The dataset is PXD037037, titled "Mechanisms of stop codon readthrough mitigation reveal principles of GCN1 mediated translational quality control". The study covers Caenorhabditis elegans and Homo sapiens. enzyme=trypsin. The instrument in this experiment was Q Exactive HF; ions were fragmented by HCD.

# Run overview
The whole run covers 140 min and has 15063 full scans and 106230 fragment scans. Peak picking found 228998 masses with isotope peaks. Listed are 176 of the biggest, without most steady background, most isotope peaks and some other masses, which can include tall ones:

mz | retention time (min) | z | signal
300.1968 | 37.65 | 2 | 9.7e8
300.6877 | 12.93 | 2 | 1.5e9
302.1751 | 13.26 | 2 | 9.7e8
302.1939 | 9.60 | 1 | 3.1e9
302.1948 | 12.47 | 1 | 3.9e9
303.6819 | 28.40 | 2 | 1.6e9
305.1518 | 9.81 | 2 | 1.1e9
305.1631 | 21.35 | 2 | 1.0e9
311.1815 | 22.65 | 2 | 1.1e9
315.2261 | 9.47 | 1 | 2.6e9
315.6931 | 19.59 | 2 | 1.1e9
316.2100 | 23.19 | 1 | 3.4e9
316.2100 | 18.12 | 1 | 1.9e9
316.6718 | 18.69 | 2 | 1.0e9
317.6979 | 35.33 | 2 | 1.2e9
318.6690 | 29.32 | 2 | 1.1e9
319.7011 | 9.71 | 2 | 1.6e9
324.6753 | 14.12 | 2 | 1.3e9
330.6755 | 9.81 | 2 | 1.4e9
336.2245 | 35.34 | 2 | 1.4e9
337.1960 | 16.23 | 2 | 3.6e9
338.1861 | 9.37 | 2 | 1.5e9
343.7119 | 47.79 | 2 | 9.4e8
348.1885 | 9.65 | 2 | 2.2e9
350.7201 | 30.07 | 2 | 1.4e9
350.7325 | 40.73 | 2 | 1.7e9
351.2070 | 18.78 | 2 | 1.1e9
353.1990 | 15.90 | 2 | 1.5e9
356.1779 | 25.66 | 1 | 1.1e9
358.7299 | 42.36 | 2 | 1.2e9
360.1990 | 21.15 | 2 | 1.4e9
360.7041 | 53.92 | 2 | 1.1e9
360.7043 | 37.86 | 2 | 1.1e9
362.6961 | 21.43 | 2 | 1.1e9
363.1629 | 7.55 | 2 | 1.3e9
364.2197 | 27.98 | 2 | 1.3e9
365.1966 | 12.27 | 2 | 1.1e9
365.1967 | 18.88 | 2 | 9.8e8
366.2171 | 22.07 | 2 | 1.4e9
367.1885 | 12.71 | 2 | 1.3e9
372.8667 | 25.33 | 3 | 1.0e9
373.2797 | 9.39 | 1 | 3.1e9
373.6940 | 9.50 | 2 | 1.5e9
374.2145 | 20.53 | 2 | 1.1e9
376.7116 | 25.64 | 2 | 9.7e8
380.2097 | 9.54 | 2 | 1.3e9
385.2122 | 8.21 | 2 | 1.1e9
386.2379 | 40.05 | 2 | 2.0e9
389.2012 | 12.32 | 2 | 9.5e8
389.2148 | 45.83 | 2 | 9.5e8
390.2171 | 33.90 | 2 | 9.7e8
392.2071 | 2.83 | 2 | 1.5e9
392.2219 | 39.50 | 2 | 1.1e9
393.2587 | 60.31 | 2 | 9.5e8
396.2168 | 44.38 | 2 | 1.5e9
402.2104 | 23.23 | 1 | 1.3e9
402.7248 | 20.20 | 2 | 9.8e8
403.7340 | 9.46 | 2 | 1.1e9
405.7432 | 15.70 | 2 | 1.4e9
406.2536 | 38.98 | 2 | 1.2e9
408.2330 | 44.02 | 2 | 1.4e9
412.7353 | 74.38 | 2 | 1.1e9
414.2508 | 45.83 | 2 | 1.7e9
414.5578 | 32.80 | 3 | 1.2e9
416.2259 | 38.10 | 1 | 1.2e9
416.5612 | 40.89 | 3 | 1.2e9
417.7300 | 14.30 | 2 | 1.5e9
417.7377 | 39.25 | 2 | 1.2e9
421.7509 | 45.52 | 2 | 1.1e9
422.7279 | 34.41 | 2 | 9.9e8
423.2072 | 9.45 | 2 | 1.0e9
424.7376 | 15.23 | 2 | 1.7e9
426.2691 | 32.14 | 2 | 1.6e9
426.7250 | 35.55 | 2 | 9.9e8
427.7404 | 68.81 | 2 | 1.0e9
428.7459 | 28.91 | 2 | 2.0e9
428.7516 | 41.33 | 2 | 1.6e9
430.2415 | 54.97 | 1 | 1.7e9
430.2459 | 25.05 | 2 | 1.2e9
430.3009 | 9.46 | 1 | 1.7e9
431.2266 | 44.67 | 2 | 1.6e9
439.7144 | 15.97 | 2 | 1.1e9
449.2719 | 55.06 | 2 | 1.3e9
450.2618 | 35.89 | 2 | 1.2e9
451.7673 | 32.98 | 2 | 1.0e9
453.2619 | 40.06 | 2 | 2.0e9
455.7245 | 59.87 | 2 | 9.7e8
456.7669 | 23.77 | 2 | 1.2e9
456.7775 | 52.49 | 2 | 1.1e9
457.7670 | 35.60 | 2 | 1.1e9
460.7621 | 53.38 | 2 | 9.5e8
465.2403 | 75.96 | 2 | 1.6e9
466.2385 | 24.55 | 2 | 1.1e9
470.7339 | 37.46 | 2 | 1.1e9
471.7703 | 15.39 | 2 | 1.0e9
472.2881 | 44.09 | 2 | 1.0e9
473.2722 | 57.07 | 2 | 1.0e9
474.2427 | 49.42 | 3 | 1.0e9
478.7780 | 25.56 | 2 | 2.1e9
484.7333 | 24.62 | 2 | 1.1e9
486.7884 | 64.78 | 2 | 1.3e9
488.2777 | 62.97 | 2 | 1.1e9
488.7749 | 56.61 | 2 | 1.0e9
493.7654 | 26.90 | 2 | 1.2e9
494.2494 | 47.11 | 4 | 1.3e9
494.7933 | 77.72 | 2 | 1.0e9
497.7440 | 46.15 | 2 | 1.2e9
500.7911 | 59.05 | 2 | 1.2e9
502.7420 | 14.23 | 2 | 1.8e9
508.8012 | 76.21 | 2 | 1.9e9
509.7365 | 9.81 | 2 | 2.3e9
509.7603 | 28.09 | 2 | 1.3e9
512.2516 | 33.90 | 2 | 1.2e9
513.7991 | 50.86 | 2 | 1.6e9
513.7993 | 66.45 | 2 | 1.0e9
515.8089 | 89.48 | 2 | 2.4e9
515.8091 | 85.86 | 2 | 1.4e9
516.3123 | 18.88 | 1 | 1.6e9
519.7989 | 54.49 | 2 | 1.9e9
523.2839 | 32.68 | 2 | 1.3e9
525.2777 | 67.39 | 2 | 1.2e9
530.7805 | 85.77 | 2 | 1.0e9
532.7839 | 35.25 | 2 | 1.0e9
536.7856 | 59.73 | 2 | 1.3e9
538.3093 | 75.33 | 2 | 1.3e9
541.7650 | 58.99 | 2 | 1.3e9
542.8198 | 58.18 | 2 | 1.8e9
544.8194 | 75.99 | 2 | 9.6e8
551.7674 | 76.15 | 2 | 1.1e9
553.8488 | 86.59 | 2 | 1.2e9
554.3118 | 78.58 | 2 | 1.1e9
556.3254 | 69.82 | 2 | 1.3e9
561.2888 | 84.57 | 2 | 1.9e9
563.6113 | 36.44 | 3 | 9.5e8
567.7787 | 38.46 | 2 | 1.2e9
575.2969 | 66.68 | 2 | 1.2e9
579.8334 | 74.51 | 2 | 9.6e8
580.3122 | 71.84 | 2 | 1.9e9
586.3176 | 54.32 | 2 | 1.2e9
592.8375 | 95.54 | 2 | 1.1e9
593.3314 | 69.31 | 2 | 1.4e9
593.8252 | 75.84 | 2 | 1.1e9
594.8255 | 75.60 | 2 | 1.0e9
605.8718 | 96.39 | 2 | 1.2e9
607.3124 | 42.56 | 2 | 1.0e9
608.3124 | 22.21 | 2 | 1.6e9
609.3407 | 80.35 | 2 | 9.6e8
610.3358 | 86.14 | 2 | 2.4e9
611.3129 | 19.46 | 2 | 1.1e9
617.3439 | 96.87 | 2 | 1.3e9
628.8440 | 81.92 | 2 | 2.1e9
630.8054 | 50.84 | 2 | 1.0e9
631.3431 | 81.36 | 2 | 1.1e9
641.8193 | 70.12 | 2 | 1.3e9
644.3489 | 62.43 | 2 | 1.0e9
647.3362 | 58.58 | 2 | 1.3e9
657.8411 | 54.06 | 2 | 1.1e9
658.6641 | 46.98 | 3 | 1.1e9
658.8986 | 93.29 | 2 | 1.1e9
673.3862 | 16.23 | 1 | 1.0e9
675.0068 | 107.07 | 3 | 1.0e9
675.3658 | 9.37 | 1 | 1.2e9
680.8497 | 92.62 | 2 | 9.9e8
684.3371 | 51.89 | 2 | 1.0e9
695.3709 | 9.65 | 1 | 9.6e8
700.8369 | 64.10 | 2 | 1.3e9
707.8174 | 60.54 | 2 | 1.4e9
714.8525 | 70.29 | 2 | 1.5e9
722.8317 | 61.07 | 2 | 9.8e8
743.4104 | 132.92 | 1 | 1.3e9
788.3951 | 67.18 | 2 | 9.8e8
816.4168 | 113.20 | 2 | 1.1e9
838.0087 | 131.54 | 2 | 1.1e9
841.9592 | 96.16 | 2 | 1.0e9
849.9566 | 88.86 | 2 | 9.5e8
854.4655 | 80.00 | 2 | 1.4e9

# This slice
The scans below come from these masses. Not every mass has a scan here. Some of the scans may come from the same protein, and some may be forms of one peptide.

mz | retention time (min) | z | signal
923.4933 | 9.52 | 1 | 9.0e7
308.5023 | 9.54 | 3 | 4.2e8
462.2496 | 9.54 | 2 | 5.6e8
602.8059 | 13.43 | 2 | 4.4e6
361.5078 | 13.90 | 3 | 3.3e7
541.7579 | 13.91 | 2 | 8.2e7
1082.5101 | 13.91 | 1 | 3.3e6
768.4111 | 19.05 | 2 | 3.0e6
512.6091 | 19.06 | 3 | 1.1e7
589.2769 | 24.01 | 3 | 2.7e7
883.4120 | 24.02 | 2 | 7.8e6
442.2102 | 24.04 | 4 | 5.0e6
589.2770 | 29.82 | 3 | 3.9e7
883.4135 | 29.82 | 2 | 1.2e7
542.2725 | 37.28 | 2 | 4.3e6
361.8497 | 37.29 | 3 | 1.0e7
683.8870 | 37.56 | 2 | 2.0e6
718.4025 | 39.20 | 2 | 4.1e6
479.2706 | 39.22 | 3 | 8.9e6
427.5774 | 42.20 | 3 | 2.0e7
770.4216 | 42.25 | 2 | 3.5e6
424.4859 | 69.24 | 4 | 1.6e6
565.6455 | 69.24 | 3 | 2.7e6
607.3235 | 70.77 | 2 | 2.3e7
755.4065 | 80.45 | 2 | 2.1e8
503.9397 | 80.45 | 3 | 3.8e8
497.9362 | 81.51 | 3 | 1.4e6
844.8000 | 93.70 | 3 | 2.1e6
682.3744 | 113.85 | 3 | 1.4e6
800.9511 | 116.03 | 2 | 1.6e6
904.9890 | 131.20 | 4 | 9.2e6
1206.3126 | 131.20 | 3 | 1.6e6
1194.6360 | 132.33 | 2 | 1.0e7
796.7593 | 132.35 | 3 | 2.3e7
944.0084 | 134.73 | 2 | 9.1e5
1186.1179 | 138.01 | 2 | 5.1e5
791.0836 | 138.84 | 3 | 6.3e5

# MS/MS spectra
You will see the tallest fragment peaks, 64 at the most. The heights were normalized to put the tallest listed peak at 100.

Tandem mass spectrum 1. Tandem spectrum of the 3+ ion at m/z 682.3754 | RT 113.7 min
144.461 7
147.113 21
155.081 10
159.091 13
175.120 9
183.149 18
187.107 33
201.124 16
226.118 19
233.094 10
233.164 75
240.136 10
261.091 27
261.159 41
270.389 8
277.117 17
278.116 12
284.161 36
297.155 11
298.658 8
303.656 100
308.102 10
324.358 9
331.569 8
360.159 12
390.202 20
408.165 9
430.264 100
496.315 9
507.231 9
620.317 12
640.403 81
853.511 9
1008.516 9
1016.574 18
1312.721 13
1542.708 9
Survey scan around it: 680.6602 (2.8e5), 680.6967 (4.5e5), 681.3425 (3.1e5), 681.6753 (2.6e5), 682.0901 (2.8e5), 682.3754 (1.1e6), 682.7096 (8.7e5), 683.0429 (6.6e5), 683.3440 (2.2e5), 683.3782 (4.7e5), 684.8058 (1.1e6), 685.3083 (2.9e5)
Putative peptide: LFEMVLGPAAYNVPLPK(cm)K
Certainty: likely
Assignments: 147.113 y1, 155.081 GP internal, 226.118 GPA internal, 233.094 EM-CO internal, 233.164 a2, 261.091 EM internal, 261.159 b2, 277.117 FE internal, 284.161 PK(cm) internal, 297.155 GPAA internal, 360.159 EMV internal, 390.202 b3, 430.264 y3, 640.403 y5, 853.511 y7, 1016.574 y8, 1312.721 y12

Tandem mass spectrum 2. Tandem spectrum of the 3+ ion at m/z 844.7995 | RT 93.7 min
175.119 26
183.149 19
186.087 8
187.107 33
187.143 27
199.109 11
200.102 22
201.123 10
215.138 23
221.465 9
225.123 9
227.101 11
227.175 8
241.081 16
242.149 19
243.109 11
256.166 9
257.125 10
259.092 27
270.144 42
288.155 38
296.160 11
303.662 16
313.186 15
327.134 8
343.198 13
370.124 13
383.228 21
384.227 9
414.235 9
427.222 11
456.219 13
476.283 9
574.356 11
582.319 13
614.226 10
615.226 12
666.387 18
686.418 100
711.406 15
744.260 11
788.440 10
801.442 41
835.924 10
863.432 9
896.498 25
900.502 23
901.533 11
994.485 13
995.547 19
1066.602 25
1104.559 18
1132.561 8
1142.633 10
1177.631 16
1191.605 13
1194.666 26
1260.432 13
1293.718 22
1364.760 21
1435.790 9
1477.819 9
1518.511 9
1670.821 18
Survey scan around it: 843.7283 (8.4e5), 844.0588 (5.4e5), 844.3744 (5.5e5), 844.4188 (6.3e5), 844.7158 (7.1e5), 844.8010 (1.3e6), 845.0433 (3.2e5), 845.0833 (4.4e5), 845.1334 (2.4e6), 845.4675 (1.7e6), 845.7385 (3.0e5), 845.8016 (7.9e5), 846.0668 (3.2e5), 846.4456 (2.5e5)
Putative peptide: SVTLQAIAAQNAAVQAVNAHSNILK
Certainty: confident
Assignments: 187.107 b2, 187.143 y3 2+, 242.149 AAV internal, 256.166 AIA internal, 257.125 NAA internal, 270.144 b3-H2O, 288.155 b3, 313.186 LQA internal, 343.198 TLQ internal, 383.228 b4-H2O, 414.235 TLQA internal, 574.356 y5, 582.319 b6-H2O, 711.406 y6, 896.498 y8, 995.547 y9, 1066.602 y10, 1177.631 y11-NH3, 1194.666 y11, 1293.718 y12, 1364.760 y13, 1435.790 y14

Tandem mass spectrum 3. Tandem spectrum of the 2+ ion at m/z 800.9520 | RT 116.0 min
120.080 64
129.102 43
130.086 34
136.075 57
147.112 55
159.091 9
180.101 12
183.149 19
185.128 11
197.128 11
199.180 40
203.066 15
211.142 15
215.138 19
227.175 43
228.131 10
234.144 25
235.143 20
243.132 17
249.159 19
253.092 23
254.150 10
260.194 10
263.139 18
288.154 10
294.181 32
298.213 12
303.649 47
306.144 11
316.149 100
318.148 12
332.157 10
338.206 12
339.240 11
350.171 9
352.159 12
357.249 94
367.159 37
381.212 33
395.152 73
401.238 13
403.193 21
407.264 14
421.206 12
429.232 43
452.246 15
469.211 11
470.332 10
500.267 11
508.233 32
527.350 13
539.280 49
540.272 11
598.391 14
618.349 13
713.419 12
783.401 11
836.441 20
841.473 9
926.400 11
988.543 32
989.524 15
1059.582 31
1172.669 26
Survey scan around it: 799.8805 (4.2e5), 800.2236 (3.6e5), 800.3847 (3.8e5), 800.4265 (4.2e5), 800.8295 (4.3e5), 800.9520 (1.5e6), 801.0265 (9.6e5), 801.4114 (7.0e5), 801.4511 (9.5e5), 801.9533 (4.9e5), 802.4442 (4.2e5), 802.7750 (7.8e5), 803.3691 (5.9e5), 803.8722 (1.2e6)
Putative peptide: SDIILAFQDAGLPLK
Certainty: confident
Assignments: 120.080 Imm-F, 129.102 y1-H2O, 130.086 y1-NH3, 147.112 y1, 203.066 b2, 260.194 y2, 288.154 a3, 298.213 ILA internal, 316.149 b3, 339.240 y3-H2O, 357.249 y3, 401.238 a4, 429.232 b4, 470.332 y4, 527.350 y5, 598.391 y6, 713.419 y7, 841.473 y8, 988.543 y9, 1059.582 y10, 1172.669 y11

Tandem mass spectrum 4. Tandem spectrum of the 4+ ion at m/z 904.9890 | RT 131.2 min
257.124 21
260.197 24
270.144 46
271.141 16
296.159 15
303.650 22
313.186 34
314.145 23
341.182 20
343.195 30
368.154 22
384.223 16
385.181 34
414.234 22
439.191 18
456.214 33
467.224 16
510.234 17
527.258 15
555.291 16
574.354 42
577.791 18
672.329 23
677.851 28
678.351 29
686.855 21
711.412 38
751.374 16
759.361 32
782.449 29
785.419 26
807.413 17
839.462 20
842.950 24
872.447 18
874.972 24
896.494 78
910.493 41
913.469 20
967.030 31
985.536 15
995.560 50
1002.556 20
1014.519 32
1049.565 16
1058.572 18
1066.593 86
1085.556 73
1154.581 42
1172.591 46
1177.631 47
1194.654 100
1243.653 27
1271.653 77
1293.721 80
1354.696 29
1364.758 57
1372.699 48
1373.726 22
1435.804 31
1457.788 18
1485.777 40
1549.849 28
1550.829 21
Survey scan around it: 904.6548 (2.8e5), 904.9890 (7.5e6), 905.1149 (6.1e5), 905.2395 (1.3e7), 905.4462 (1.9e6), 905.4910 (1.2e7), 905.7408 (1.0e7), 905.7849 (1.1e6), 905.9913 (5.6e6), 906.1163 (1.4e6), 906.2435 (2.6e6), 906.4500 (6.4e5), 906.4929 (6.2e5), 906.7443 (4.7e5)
Compared with scan 2, the neutral mass is about 1084.55 Da heavier. The peaks in common include that scan's y6, y8, y9, y10, y11, y12, y13 and y14. Moved by the same mass: that scan's b2 to 1271.653 (b12 here), b3 to 1372.699 (b13 here).
Putative peptide: SLEDALRQTASVTLQAIAAQNAAVQAVNAHSNILK
Certainty: confident
Assignments: 257.124 NAA internal, 260.197 y2, 271.141 AAQ internal, 313.186 LQA internal, 314.145 AQN internal, 343.195 TLQ internal, 384.223 QAIA internal, 385.181 AAQN internal, 414.234 TLQA internal, 574.354 y5, 577.791 b11-H2O 2+, 677.851 b13-H2O 2+, 678.351 b13-NH3 2+, 686.855 b13 2+, 711.412 y6, 782.449 y7, 785.419 b7, 839.462 y16 2+, 842.950 b16 2+, 874.972 y17 2+, 896.494 y8, 910.493 y18 2+, 913.469 b8, 967.030 y19 2+, 995.560 y9, 1002.556 y20 2+, 1014.519 b9, 1049.565 y10-NH3, 1066.593 y10, 1085.556 b10, 1154.581 b11-H2O, 1172.591 b11, 1177.631 y11-NH3, 1194.654 y11, 1243.653 a12, 1271.653 b12, 1293.721 y12, 1354.696 b13-H2O, 1364.758 y13, 1372.699 b13, 1435.804 y14, 1457.788 a14, 1485.777 b14, 1549.849 y15

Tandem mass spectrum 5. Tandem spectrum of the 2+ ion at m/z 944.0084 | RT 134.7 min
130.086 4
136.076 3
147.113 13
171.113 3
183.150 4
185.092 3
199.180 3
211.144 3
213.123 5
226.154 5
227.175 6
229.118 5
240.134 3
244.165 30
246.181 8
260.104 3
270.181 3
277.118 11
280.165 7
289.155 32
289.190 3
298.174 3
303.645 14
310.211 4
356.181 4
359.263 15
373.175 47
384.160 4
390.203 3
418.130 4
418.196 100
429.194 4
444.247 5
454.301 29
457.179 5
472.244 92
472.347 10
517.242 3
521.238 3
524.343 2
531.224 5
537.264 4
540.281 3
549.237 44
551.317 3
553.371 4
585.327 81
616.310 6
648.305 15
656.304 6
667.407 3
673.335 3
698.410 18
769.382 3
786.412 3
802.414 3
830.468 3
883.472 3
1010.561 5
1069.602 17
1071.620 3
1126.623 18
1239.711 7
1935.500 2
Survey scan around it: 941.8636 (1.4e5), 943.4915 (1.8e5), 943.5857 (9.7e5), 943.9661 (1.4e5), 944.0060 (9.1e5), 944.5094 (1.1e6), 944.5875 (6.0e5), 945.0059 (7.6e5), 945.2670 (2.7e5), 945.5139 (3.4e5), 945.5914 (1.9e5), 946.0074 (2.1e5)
Putative peptide: (fo)-LFEMVLGPAAYNVPLPK
Certainty: probable
Assignments: 130.086 y1-NH3, 136.076 Imm-Y, 147.113 y1, 171.113 LG internal, 183.150 PL-CO internal, 211.144 PL internal, 226.154 y2-H2O, 240.134 PAA internal, 244.165 y2, 270.181 VLG internal, 277.118 FE internal, 289.155 b2, 310.211 VPL internal, 390.203 a3, 418.196 b3, 454.301 y4, 517.242 PAAYN internal, 521.238 a4, 531.224 b4-H2O, 549.237 b4, 553.371 y5, 616.310 PAAYNV internal, 648.305 b5, 667.407 y6, 830.468 y7, 1069.602 y10, 1126.623 y11, 1239.711 y12

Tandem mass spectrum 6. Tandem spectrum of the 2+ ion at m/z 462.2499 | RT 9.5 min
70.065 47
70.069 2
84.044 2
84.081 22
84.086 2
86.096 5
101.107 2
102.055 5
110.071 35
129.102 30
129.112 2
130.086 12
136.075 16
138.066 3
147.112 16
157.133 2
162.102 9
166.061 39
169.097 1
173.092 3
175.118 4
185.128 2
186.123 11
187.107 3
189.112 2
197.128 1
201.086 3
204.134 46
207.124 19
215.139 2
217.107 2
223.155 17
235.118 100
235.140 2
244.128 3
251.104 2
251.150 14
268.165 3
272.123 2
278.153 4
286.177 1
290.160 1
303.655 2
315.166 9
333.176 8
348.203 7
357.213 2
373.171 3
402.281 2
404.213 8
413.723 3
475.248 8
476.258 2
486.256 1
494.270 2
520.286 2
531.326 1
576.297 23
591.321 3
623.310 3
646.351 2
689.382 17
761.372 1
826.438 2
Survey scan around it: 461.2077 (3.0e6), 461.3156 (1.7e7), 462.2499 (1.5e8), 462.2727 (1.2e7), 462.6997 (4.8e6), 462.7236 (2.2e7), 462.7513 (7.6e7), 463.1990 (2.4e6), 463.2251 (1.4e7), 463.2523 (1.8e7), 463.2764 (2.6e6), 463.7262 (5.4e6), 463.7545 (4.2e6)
Putative peptide: PHITAAEGK
Certainty: confident
Assignments: 70.065 Imm-P, 84.044 Imm-E-H2O, 84.081 Imm-K-NH3, 86.096 Imm-L/I, 101.107 Imm-K, 102.055 Imm-E, 110.071 Imm-H, 129.102 y1-H2O, 130.086 y1-NH3, 147.112 y1, 173.092 TA internal, 186.123 y2-H2O, 187.107 y2-NH3, 197.128 IT-H2O internal, 201.086 AE internal, 204.134 y2, 207.124 a2, 215.139 IT internal, 217.107 b2-H2O, 223.155 HI-CO internal, 235.118 b2, 244.128 TAA internal, 251.150 HI internal, 268.165 ITA-H2O internal, 272.123 AAE internal, 286.177 ITA internal, 315.166 y3-H2O, 333.176 y3, 348.203 b3, 357.213 ITAA internal, 373.171 TAAE internal, 404.213 y4, 413.723 y8 2+, 475.248 y5, 520.286 b5, 576.297 y6, 591.321 b6, 689.382 y7, 826.438 y8

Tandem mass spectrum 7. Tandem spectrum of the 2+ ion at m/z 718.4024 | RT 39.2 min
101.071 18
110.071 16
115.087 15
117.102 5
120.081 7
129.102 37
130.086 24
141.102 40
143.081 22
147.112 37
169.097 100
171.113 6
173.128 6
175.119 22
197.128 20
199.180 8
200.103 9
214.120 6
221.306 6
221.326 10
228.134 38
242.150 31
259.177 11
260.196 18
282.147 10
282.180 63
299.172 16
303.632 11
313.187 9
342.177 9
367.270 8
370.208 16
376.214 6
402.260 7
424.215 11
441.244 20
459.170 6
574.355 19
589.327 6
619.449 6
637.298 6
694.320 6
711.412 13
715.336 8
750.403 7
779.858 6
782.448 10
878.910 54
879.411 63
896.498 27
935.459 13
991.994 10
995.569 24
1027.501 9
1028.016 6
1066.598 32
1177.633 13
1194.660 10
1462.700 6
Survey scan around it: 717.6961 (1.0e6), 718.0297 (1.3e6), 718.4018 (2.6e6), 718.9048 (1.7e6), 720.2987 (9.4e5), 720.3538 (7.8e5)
Compared with scan 2, the neutral mass is about 1096.59 Da lighter. Recurring here: scan 2's y5, y6, y8, y9, y10 and y11.
Putative peptide: AAVQAVNAHSNILK
Certainty: confident
Assignments: 101.071 Imm-Q, 110.071 Imm-H, 115.087 a2, 129.102 y1-H2O, 130.086 y1-NH3, 143.081 b2, 147.112 y1, 242.150 b3, 260.196 y2, 299.172 AVQ internal, 370.208 b4, 424.215 b5-NH3, 441.244 b5, 574.355 y5, 589.327 y11-NH3 2+, 711.412 y6, 782.448 y7, 896.498 y8, 995.569 y9, 1066.598 y10, 1177.633 y11-NH3, 1194.660 y11

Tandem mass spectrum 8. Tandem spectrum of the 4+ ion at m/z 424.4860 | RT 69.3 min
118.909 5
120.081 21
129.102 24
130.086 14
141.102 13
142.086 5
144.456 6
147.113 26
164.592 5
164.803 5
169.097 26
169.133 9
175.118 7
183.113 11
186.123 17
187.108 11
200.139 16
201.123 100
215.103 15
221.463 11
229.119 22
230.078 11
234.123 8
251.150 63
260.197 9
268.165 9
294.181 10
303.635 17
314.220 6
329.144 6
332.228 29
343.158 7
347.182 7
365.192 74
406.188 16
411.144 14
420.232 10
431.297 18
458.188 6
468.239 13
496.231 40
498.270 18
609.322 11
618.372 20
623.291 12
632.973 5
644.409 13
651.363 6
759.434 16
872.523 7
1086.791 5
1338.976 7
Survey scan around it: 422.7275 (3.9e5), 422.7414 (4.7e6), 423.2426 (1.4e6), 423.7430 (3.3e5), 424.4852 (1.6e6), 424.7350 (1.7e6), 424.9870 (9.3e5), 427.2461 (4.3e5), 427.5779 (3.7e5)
Putative peptide: LHNMIVDLDNVVK(cam)K
Certainty: probable
Assignments: 129.102 y1-H2O, 130.086 y1-NH3, 147.113 y1, 251.150 b2, 314.220 y2-H2O, 329.144 DNV internal, 332.228 y2, 343.158 LDN internal, 347.182 b3-H2O, 365.192 b3, 420.232 precursor-NH3 4+, 431.297 y3, 458.188 DLDN internal, 468.239 a4, 496.231 b4, 609.322 b5, 644.409 y5, 759.434 y6, 872.523 y7

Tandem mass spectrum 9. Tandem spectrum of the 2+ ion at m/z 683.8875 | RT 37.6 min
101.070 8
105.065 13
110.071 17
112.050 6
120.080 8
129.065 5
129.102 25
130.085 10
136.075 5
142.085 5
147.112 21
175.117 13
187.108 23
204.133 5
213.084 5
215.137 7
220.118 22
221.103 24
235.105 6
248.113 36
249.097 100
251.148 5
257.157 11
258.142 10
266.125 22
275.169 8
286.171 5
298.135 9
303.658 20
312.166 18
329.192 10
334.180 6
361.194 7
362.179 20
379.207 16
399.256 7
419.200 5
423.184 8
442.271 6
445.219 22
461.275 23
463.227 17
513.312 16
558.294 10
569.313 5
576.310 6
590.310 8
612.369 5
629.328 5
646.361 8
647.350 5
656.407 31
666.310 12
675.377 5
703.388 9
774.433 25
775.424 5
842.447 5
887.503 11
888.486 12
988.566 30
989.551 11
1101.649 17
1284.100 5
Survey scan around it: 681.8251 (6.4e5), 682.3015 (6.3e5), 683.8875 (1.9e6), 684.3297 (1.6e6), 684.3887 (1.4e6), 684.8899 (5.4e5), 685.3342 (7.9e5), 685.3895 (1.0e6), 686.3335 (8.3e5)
Putative peptide: QHITLALEK(cm)QK
Certainty: likely
Assignments: 101.070 a1, 110.071 Imm-H, 129.102 y1-H2O, 130.085 y1-NH3, 147.112 y1, 215.137 IT internal, 248.113 b2-H2O, 249.097 b2-NH3, 251.148 HI internal, 258.142 y2-NH3, 266.125 b2, 275.169 y2, 361.194 b3-H2O, 362.179 b3-NH3, 379.207 b3, 399.256 ITLA internal, 461.275 y3, 463.227 b4-NH3, 576.310 b5-NH3, 590.310 y4, 646.361 b6-H2O, 647.350 b6-NH3, 675.377 precursor-NH3 2+, 703.388 y5, 774.433 y6, 887.503 y7, 888.486 b8-H2O, 988.566 y8, 1101.649 y9

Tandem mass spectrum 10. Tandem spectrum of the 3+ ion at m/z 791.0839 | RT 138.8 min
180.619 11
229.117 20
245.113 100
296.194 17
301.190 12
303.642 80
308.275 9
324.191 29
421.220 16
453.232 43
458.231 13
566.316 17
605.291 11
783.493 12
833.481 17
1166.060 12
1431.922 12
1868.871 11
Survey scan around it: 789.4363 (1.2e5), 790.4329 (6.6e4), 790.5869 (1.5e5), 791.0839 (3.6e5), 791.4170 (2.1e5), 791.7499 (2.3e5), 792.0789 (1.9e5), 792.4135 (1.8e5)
Putative peptide: Q(-nh3)IVEILTAYASAVGIGTTQVQPE
Certainty: unlikely
Assignments: 229.117 VE internal, 245.113 y2, 296.194 a3, 324.191 b3, 453.232 b4, 566.316 b5, 833.481 b8-H2O

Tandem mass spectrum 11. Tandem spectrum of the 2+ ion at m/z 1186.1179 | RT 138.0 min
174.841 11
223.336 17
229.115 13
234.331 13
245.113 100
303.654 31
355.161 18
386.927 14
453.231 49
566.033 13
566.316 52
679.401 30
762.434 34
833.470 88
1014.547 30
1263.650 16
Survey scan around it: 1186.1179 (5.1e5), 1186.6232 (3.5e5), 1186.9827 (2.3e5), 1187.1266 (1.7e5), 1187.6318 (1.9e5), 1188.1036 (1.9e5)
Putative peptide: Q(-nh3)IVEILTAYASAVGIGTTQVQPE
Certainty: unlikely
Assignments: 229.115 VE internal, 245.113 y2, 355.161 y3-H2O, 453.231 b4, 566.316 b5, 679.401 b6, 762.434 b7-H2O, 833.470 b8-H2O, 1014.547 b9

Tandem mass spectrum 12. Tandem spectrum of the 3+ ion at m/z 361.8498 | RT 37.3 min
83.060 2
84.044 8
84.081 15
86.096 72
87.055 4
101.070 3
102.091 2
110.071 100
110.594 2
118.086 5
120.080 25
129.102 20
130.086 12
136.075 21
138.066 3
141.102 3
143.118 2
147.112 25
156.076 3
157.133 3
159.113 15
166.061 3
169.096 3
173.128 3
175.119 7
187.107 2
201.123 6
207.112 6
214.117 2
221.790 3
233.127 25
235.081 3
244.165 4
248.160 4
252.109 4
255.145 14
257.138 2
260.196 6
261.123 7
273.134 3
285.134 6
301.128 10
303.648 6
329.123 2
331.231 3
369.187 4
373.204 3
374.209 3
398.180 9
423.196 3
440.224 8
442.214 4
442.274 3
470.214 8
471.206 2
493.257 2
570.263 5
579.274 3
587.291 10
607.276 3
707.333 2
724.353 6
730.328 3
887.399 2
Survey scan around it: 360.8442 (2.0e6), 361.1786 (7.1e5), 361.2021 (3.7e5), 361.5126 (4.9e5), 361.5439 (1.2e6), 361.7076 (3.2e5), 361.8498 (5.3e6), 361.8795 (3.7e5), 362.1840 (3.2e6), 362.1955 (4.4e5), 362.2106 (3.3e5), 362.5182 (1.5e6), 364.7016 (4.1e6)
Putative peptide: VPYHFANHV
Certainty: confident
Assignments: 87.055 Imm-N, 110.071 Imm-H, 118.086 y1, 120.080 Imm-F, 136.075 Imm-Y, 255.145 y2, 369.187 y3, 398.180 PYH internal, 423.196 y4-NH3, 440.224 y4, 470.214 HFAN internal, 570.263 y5-NH3, 587.291 y5, 724.353 y6, 730.328 PYHFAN internal

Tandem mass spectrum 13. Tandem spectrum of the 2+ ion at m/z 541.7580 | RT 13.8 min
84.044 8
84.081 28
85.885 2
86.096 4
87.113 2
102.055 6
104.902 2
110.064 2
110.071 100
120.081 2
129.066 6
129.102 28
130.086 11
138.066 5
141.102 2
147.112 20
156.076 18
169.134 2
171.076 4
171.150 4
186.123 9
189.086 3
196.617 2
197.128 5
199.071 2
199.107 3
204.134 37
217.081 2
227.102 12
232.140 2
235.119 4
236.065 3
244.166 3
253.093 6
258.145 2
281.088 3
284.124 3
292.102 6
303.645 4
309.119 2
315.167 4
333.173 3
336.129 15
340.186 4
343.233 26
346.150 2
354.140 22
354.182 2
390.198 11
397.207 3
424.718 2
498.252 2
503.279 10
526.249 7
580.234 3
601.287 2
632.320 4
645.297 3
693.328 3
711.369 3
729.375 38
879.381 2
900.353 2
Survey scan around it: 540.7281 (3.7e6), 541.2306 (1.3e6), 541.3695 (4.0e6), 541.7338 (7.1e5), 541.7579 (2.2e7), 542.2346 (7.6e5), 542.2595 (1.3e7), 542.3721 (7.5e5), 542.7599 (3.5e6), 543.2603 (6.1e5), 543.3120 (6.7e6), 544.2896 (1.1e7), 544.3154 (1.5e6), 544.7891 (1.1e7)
Putative peptide: TDHPEIGEGK
Certainty: confident
Assignments: 84.044 Imm-E-H2O, 84.081 Imm-K-NH3, 86.096 Imm-L/I, 102.055 Imm-E, 110.071 Imm-H, 129.102 y1-H2O, 130.086 y1-NH3, 147.112 y1, 186.123 y2-H2O, 189.086 a2, 199.071 b2-H2O, 199.107 PE-CO internal, 204.134 y2, 217.081 b2, 227.102 PE internal, 235.119 HP internal, 253.093 DH internal, 315.167 y3-H2O, 333.173 y3, 336.129 b3-H2O, 340.186 PEI internal, 354.140 b3, 390.198 y4, 397.207 PEIG internal, 424.718 y8-H2O 2+, 503.279 y5, 526.249 PEIGE internal, 580.234 b5, 632.320 y6, 711.369 y7-H2O, 729.375 y7, 879.381 b8

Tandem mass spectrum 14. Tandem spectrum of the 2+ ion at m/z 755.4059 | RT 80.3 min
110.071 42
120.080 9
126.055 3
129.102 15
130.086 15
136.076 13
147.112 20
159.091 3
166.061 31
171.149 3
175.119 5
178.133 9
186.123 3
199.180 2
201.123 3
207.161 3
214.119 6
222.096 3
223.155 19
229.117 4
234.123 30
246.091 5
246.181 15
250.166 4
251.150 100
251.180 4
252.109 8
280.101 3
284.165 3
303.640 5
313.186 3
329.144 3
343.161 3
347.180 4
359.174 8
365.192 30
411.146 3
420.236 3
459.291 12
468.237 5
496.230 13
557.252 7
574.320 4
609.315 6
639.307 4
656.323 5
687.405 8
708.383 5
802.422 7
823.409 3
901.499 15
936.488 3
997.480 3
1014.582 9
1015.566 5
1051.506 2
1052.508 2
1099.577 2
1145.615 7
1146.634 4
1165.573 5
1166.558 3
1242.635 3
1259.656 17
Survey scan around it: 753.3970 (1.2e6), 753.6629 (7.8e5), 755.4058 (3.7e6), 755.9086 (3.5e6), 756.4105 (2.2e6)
Against scan 8, the neutral mass is about 185.12 Da lighter. The peaks in common include scan 8's b2, b3, b4, b5 and y1. Shifted by that mass: that scan's y3 to 246.181 (y2 here), y5 to 459.291 (y4 here), y6 to 574.320 (y5 here), y7 to 687.405 (y6 here).
Putative peptide: LHNMIVDLDNVVK
Certainty: confident
Assignments: 110.071 Imm-H, 129.102 y1-H2O, 130.086 y1-NH3, 147.112 y1, 186.123 NV-CO internal, 201.123 DL-CO internal, 214.119 NV internal, 223.155 a2, 229.117 DL internal, 246.091 NM internal, 246.181 y2, 251.150 b2, 252.109 HN internal, 313.186 NVV internal, 329.144 DNV internal, 343.161 LDN internal, 347.180 b3-H2O, 359.174 NMI internal, 365.192 b3, 459.291 y4, 468.237 a4, 496.230 b4, 574.320 y5, 609.315 b5, 687.405 y6, 708.383 b6, 802.422 y7, 823.409 b7, 901.499 y8, 936.488 b8, 1014.582 y9, 1051.506 b9, 1052.508 b9 13C, 1145.615 y10, 1165.573 b10, 1242.635 y11-NH3, 1259.656 y11

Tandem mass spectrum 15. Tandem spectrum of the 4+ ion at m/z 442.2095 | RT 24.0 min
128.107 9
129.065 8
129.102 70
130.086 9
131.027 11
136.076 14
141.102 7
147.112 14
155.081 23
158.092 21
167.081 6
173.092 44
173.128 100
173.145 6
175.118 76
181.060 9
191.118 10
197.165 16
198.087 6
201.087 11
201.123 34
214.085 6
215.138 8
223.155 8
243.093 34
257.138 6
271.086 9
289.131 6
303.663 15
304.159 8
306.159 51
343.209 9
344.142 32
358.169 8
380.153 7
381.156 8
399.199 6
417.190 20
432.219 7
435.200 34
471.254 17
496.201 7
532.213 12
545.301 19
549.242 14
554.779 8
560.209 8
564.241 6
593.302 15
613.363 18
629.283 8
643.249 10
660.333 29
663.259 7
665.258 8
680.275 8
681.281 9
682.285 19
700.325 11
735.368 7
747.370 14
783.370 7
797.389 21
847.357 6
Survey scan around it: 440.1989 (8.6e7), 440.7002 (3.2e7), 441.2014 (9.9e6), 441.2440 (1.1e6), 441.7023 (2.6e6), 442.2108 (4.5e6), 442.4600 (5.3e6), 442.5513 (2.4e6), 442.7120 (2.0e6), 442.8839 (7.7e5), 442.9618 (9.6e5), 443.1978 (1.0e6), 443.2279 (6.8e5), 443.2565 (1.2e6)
Putative peptide: KIEEVRDAM(ox)ENEMR
Certainty: probable
Assignments: 158.092 y1-NH3, 175.118 y1, 289.131 y2-NH3, 306.159 y2, 417.190 y3-H2O, 435.200 y3, 471.254 b8 2+, 532.213 y4-NH3, 549.242 y4

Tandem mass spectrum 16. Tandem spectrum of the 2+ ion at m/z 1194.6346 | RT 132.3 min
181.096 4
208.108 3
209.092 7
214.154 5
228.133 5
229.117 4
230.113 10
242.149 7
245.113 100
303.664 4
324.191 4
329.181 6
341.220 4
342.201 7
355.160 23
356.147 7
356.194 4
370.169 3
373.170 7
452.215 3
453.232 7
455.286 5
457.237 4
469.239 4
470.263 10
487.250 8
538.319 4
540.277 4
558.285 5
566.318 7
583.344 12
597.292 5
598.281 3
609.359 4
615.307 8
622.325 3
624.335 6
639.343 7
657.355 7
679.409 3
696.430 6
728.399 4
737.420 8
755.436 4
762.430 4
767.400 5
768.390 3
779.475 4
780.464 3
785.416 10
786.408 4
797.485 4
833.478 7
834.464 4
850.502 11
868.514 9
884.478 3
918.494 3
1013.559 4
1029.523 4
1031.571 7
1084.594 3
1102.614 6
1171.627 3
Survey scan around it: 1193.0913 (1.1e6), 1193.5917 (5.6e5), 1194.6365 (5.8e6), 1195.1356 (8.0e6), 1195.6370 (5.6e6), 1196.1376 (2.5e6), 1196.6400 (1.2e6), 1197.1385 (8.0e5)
Putative peptide: QIVEILTAYASAVGIGTTQVQPE
Certainty: confident
Assignments: 214.154 a2, 228.133 QV internal, 229.117 VE internal, 230.113 TQ internal, 242.149 b2, 245.113 y2, 324.191 b3-NH3, 329.181 TQV internal, 341.220 b3, 342.201 IVE internal, 355.160 y3-H2O, 356.147 y3-NH3, 356.194 QVQ internal, 373.170 y3, 453.232 b4-NH3, 455.286 IVEI internal, 457.237 TQVQ internal, 470.263 b4, 566.318 b5-NH3, 583.344 b5, 679.409 b6-NH3, 696.430 b6, 779.475 b7-H2O, 797.485 b7, 850.502 b8-H2O, 868.514 b8, 1013.559 b9-H2O, 1029.523 y10, 1031.571 b9, 1084.594 b10-H2O, 1102.614 b10, 1171.627 b11-H2O

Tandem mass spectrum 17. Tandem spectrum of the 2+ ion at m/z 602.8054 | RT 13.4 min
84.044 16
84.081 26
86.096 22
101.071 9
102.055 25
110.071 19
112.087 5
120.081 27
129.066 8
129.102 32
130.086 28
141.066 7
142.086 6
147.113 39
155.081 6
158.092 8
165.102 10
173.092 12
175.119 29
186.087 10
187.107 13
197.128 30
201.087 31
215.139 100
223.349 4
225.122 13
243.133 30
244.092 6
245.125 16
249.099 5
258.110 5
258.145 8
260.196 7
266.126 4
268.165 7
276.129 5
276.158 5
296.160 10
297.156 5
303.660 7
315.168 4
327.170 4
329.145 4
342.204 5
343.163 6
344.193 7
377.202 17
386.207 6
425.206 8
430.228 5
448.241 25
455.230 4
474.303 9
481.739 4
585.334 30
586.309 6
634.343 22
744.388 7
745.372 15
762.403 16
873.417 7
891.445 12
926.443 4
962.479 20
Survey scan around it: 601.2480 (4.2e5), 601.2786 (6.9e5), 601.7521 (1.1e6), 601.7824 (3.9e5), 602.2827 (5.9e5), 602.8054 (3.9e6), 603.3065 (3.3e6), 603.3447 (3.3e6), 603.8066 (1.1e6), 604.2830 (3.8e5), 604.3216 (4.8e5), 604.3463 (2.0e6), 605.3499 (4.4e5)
Putative peptide: ELAEQK(cm)ATEK
Certainty: likely
Assignments: 84.044 Imm-E-H2O, 84.081 Imm-K-NH3, 86.096 Imm-L/I, 101.071 Imm-Q, 102.055 a1, 129.102 y1-H2O, 130.086 y1-NH3, 147.113 y1, 155.081 AT-H2O internal, 173.092 AT internal, 201.087 AE internal, 215.139 a2, 225.122 b2-H2O, 243.133 b2, 258.110 EQ internal, 258.145 y2-H2O, 276.158 y2, 296.160 b3-H2O, 315.168 QK(cm) internal, 329.145 AEQ internal, 377.202 y3, 386.207 QK(cm)A internal, 425.206 b4-H2O, 430.228 y4-H2O, 448.241 y4, 481.739 y8 2+, 634.343 y5, 744.388 y6-H2O, 745.372 y6-NH3, 762.403 y6, 873.417 y7-H2O, 891.445 y7, 962.479 y8

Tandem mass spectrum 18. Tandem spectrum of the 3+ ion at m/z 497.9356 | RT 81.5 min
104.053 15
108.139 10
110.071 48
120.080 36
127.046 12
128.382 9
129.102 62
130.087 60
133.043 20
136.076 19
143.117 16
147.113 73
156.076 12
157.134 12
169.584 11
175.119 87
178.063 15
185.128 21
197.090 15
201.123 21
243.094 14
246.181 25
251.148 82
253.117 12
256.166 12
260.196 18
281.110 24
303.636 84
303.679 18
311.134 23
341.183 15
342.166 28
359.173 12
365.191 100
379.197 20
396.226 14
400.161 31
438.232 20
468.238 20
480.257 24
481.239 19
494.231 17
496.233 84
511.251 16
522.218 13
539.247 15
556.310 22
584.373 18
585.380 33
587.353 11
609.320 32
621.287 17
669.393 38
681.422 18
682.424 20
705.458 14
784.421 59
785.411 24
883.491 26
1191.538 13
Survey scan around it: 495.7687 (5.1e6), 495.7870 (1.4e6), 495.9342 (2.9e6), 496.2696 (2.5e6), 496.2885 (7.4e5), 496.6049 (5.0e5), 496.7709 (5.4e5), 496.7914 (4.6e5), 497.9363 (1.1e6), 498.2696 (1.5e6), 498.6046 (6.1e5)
Against scan 14, the neutral mass is about 18.01 Da lighter. The peaks in common include scan 14's b2, b3, b4, b5, y1 and y2. Shifted by that mass: that scan's y5 to 556.310, y6 to 669.393, y7 to 784.421, y8 to 883.491.
Putative peptide: LHNMIVDLD(-h2o)NVVK
Certainty: probable
Assignments: 104.053 Imm-M, 110.071 Imm-H, 129.102 y1-H2O, 130.087 y1-NH3, 147.113 y1, 246.181 y2, 251.148 b2, 311.134 D(-h2o)NV internal, 359.173 NMI internal, 365.191 b3, 468.238 a4, 496.233 b4, 556.310 y5, 609.320 b5, 669.393 y6, 784.421 y7, 883.491 y8

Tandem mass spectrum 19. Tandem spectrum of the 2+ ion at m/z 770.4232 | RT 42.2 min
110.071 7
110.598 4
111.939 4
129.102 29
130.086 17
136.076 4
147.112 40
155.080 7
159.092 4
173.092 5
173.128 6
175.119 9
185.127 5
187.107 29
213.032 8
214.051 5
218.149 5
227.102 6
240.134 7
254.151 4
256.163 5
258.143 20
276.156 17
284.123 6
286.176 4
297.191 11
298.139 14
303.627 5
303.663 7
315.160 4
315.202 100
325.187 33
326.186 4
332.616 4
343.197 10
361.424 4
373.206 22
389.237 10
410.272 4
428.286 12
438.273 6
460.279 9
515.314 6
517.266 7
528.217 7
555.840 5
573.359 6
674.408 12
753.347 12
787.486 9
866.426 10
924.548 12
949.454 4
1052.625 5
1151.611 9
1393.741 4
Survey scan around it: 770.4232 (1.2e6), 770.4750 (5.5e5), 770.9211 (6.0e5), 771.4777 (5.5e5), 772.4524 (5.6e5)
Putative peptide: ATEK(cm)QHITLALEK
Certainty: likely
Assignments: 110.071 Imm-H, 129.102 y1-H2O, 130.086 y1-NH3, 147.112 y1, 155.080 b2-H2O, 173.092 b2, 258.143 y2-H2O, 276.156 y2, 284.123 b3-H2O, 286.176 TLA internal, 389.237 y3, 460.279 y4, 573.359 y5, 674.408 y6, 753.347 b6, 787.486 y7, 866.426 b7, 924.548 y8, 1052.625 y9, 1151.611 b10, 1393.741 b12

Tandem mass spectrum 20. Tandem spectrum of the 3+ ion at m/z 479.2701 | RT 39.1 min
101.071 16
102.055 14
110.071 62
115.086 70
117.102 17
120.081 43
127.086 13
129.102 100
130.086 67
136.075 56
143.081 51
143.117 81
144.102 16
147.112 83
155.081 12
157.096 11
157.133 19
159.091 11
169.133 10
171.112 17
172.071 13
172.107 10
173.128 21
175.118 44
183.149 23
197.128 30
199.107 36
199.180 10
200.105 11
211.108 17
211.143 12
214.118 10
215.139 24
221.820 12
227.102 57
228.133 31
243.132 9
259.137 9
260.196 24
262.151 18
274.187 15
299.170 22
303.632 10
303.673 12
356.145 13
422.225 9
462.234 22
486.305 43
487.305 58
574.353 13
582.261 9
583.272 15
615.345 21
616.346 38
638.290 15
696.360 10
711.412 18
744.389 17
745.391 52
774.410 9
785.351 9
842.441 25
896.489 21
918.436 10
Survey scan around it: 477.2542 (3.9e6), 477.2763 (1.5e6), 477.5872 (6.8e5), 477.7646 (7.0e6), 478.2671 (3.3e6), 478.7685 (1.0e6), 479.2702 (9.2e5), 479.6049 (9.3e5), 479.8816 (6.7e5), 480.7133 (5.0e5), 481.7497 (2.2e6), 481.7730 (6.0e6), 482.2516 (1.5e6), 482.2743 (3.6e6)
Same neutral mass as scan 7, in a different charge state and at about the same time. The peaks in common include that scan's b2, y1, y2, y5, y6 and y8.
Putative peptide: AAVQAVNAHSNILK
Certainty: probable
Assignments: 101.071 Imm-Q, 110.071 Imm-H, 115.086 a2, 129.102 y1-H2O, 130.086 y1-NH3, 143.081 b2, 147.112 y1, 260.196 y2, 299.170 AVQ internal, 574.353 y5, 711.412 y6, 896.489 y8

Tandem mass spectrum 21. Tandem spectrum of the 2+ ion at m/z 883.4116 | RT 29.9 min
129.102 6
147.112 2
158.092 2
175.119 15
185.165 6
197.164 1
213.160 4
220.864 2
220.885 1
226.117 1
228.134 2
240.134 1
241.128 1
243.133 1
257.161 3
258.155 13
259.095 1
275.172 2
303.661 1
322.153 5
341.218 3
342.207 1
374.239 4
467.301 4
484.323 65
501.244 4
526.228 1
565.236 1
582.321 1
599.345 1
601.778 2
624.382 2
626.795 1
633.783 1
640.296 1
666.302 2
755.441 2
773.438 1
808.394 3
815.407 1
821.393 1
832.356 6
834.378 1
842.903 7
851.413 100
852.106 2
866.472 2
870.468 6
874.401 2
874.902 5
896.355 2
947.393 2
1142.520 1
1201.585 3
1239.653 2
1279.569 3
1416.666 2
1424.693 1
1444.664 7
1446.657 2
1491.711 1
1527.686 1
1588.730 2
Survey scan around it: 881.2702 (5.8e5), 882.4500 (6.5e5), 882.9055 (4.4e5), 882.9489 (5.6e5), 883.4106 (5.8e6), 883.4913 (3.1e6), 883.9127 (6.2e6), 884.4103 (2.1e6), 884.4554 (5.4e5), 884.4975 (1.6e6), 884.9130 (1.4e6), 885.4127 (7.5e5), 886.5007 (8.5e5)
Putative peptide: KIEEVRDAMENEM(ox)R
Certainty: confident
Assignments: 158.092 y1-NH3, 175.119 y1, 258.155 y2-CH4SO, 322.153 y2, 501.244 y4-CH4SO, 565.236 y4, 582.321 b5-NH3, 599.345 b5, 601.778 y10-CH4SO 2+, 633.783 y10 2+, 755.441 b6, 832.356 y7-CH4SO, 851.413 precursor-CH4SO 2+, 870.468 b7, 874.401 precursor-H2O 2+, 874.902 precursor-NH3 2+, 896.355 y7, 947.393 y8-CH4SO, 1201.585 b10, 1444.664 b12

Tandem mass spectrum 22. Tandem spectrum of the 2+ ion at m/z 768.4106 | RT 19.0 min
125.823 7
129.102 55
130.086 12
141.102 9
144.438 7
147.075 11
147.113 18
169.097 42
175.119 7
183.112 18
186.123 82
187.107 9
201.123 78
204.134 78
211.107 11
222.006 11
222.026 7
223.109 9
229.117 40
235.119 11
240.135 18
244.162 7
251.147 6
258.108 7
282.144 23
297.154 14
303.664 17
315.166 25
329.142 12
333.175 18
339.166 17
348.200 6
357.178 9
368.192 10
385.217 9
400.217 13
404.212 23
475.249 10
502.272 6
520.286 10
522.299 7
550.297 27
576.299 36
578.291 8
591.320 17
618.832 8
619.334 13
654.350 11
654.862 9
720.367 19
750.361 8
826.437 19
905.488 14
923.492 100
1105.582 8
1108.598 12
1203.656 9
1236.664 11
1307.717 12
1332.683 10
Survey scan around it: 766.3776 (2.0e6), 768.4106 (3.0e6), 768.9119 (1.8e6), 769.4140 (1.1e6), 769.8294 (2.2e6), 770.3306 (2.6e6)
Compared with scan 6, the neutral mass is about 612.32 Da heavier. Recurring here: scan 6's y1, y2, y3, y4, y5, y6 and y8. Moved by the same mass: that scan's b6 to 1203.656 (b12 here).
Putative peptide: EVAGAK(cam)PHITAAEGK
Certainty: probable
Assignments: 129.102 y1-H2O, 130.086 y1-NH3, 147.113 y1, 186.123 y2-H2O, 187.107 y2-NH3, 201.123 a2, 204.134 y2, 211.107 b2-H2O, 229.117 b2, 235.119 PH internal, 251.147 HI internal, 258.108 AEG internal, 282.144 b3-H2O, 315.166 y3-H2O, 329.142 AAEG internal, 333.175 y3, 339.166 b4-H2O, 348.200 PHI internal, 357.178 b4, 385.217 AGAK(cam) internal, 404.212 y4, 475.249 y5, 520.286 PHITA internal, 576.299 y6, 591.320 PHITAA internal, 618.832 y12 2+, 654.350 y13 2+, 826.437 y8, 905.488 y9-H2O, 923.492 y9, 1108.598 y10, 1203.656 b12, 1236.664 y12, 1307.717 y13, 1332.683 b13

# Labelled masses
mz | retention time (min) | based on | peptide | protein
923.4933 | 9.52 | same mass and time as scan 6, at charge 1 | PHITAAEGK | IMMT
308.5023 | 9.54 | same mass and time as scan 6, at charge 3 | PHITAAEGK | IMMT
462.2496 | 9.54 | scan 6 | PHITAAEGK | IMMT
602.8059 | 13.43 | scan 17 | ELAEQK(cm)ATEK (uncertain) | IMMT, if the peptide is right
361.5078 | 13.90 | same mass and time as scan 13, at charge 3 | TDHPEIGEGK | IMMT
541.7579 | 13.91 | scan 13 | TDHPEIGEGK | IMMT
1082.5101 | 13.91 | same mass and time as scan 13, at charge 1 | TDHPEIGEGK | IMMT
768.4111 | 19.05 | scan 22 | EVAGAK(cam)PHITAAEGK | IMMT
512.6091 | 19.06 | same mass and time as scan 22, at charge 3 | EVAGAK(cam)PHITAAEGK | IMMT
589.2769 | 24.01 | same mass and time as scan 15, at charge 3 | KIEEVRDAM(ox)ENEMR | IMMT
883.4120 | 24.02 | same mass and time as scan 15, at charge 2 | KIEEVRDAM(ox)ENEMR | IMMT
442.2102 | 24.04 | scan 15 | KIEEVRDAM(ox)ENEMR | IMMT
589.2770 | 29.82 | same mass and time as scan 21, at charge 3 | KIEEVRDAMENEM(ox)R | IMMT
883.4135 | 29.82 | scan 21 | KIEEVRDAMENEM(ox)R | IMMT
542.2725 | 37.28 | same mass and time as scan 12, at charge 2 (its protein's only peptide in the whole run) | VPYHFANHV | ZDHHC21 (rests on one peptide)
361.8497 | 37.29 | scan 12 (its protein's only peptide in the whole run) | VPYHFANHV | ZDHHC21 (rests on one peptide)
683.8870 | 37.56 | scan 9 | QHITLALEK(cm)QK (uncertain) | IMMT, if the peptide is right
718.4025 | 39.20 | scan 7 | AAVQAVNAHSNILK | IMMT
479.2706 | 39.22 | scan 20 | AAVQAVNAHSNILK | IMMT
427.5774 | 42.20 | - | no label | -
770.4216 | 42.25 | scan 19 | ATEK(cm)QHITLALEK (uncertain) | IMMT, if the peptide is right
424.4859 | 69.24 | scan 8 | LHNMIVDLDNVVK(cam)K | IMMT
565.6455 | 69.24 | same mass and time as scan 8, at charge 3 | LHNMIVDLDNVVK(cam)K | IMMT
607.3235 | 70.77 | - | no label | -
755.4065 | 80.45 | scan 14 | LHNMIVDLDNVVK | IMMT
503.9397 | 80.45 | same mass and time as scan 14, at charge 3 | LHNMIVDLDNVVK | IMMT
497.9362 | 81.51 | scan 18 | LHNMIVDLD(-h2o)NVVK | IMMT
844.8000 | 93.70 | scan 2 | SVTLQAIAAQNAAVQAVNAHSNILK | IMMT
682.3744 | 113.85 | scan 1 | LFEMVLGPAAYNVPLPK(cm)K (uncertain) | IMMT, if the peptide is right
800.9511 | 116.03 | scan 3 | SDIILAFQDAGLPLK | FKTN
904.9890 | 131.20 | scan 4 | SLEDALRQTASVTLQAIAAQNAAVQAVNAHSNILK | IMMT
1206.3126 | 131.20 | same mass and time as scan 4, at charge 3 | SLEDALRQTASVTLQAIAAQNAAVQAVNAHSNILK | IMMT
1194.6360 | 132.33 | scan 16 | QIVEILTAYASAVGIGTTQVQPE | IMMT
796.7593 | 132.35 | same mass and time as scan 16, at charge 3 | QIVEILTAYASAVGIGTTQVQPE | IMMT
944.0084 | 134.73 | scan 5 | (fo)-LFEMVLGPAAYNVPLPK | IMMT
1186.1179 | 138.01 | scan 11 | Q(-nh3)IVEILTAYASAVGIGTTQVQPE (only a guess) | IMMT, if the peptide is right
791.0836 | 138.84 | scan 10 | Q(-nh3)IVEILTAYASAVGIGTTQVQPE (only a guess) | IMMT, if the peptide is right

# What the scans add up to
- Scans 2, 4, 5, 6, 7, 8, 13, 14, 15, 16, 18, 20, 21 and 22: 11 peptides of MICOS complex subunit MIC60 (IMMT, Q16891, Homo sapiens). These scans cover residues 85-101, 171-180, 223-257, 316-344, 467-480 and 736-758 of its 758 residues. Scans 1, 9, 10, 11, 17 and 19 may belong here too.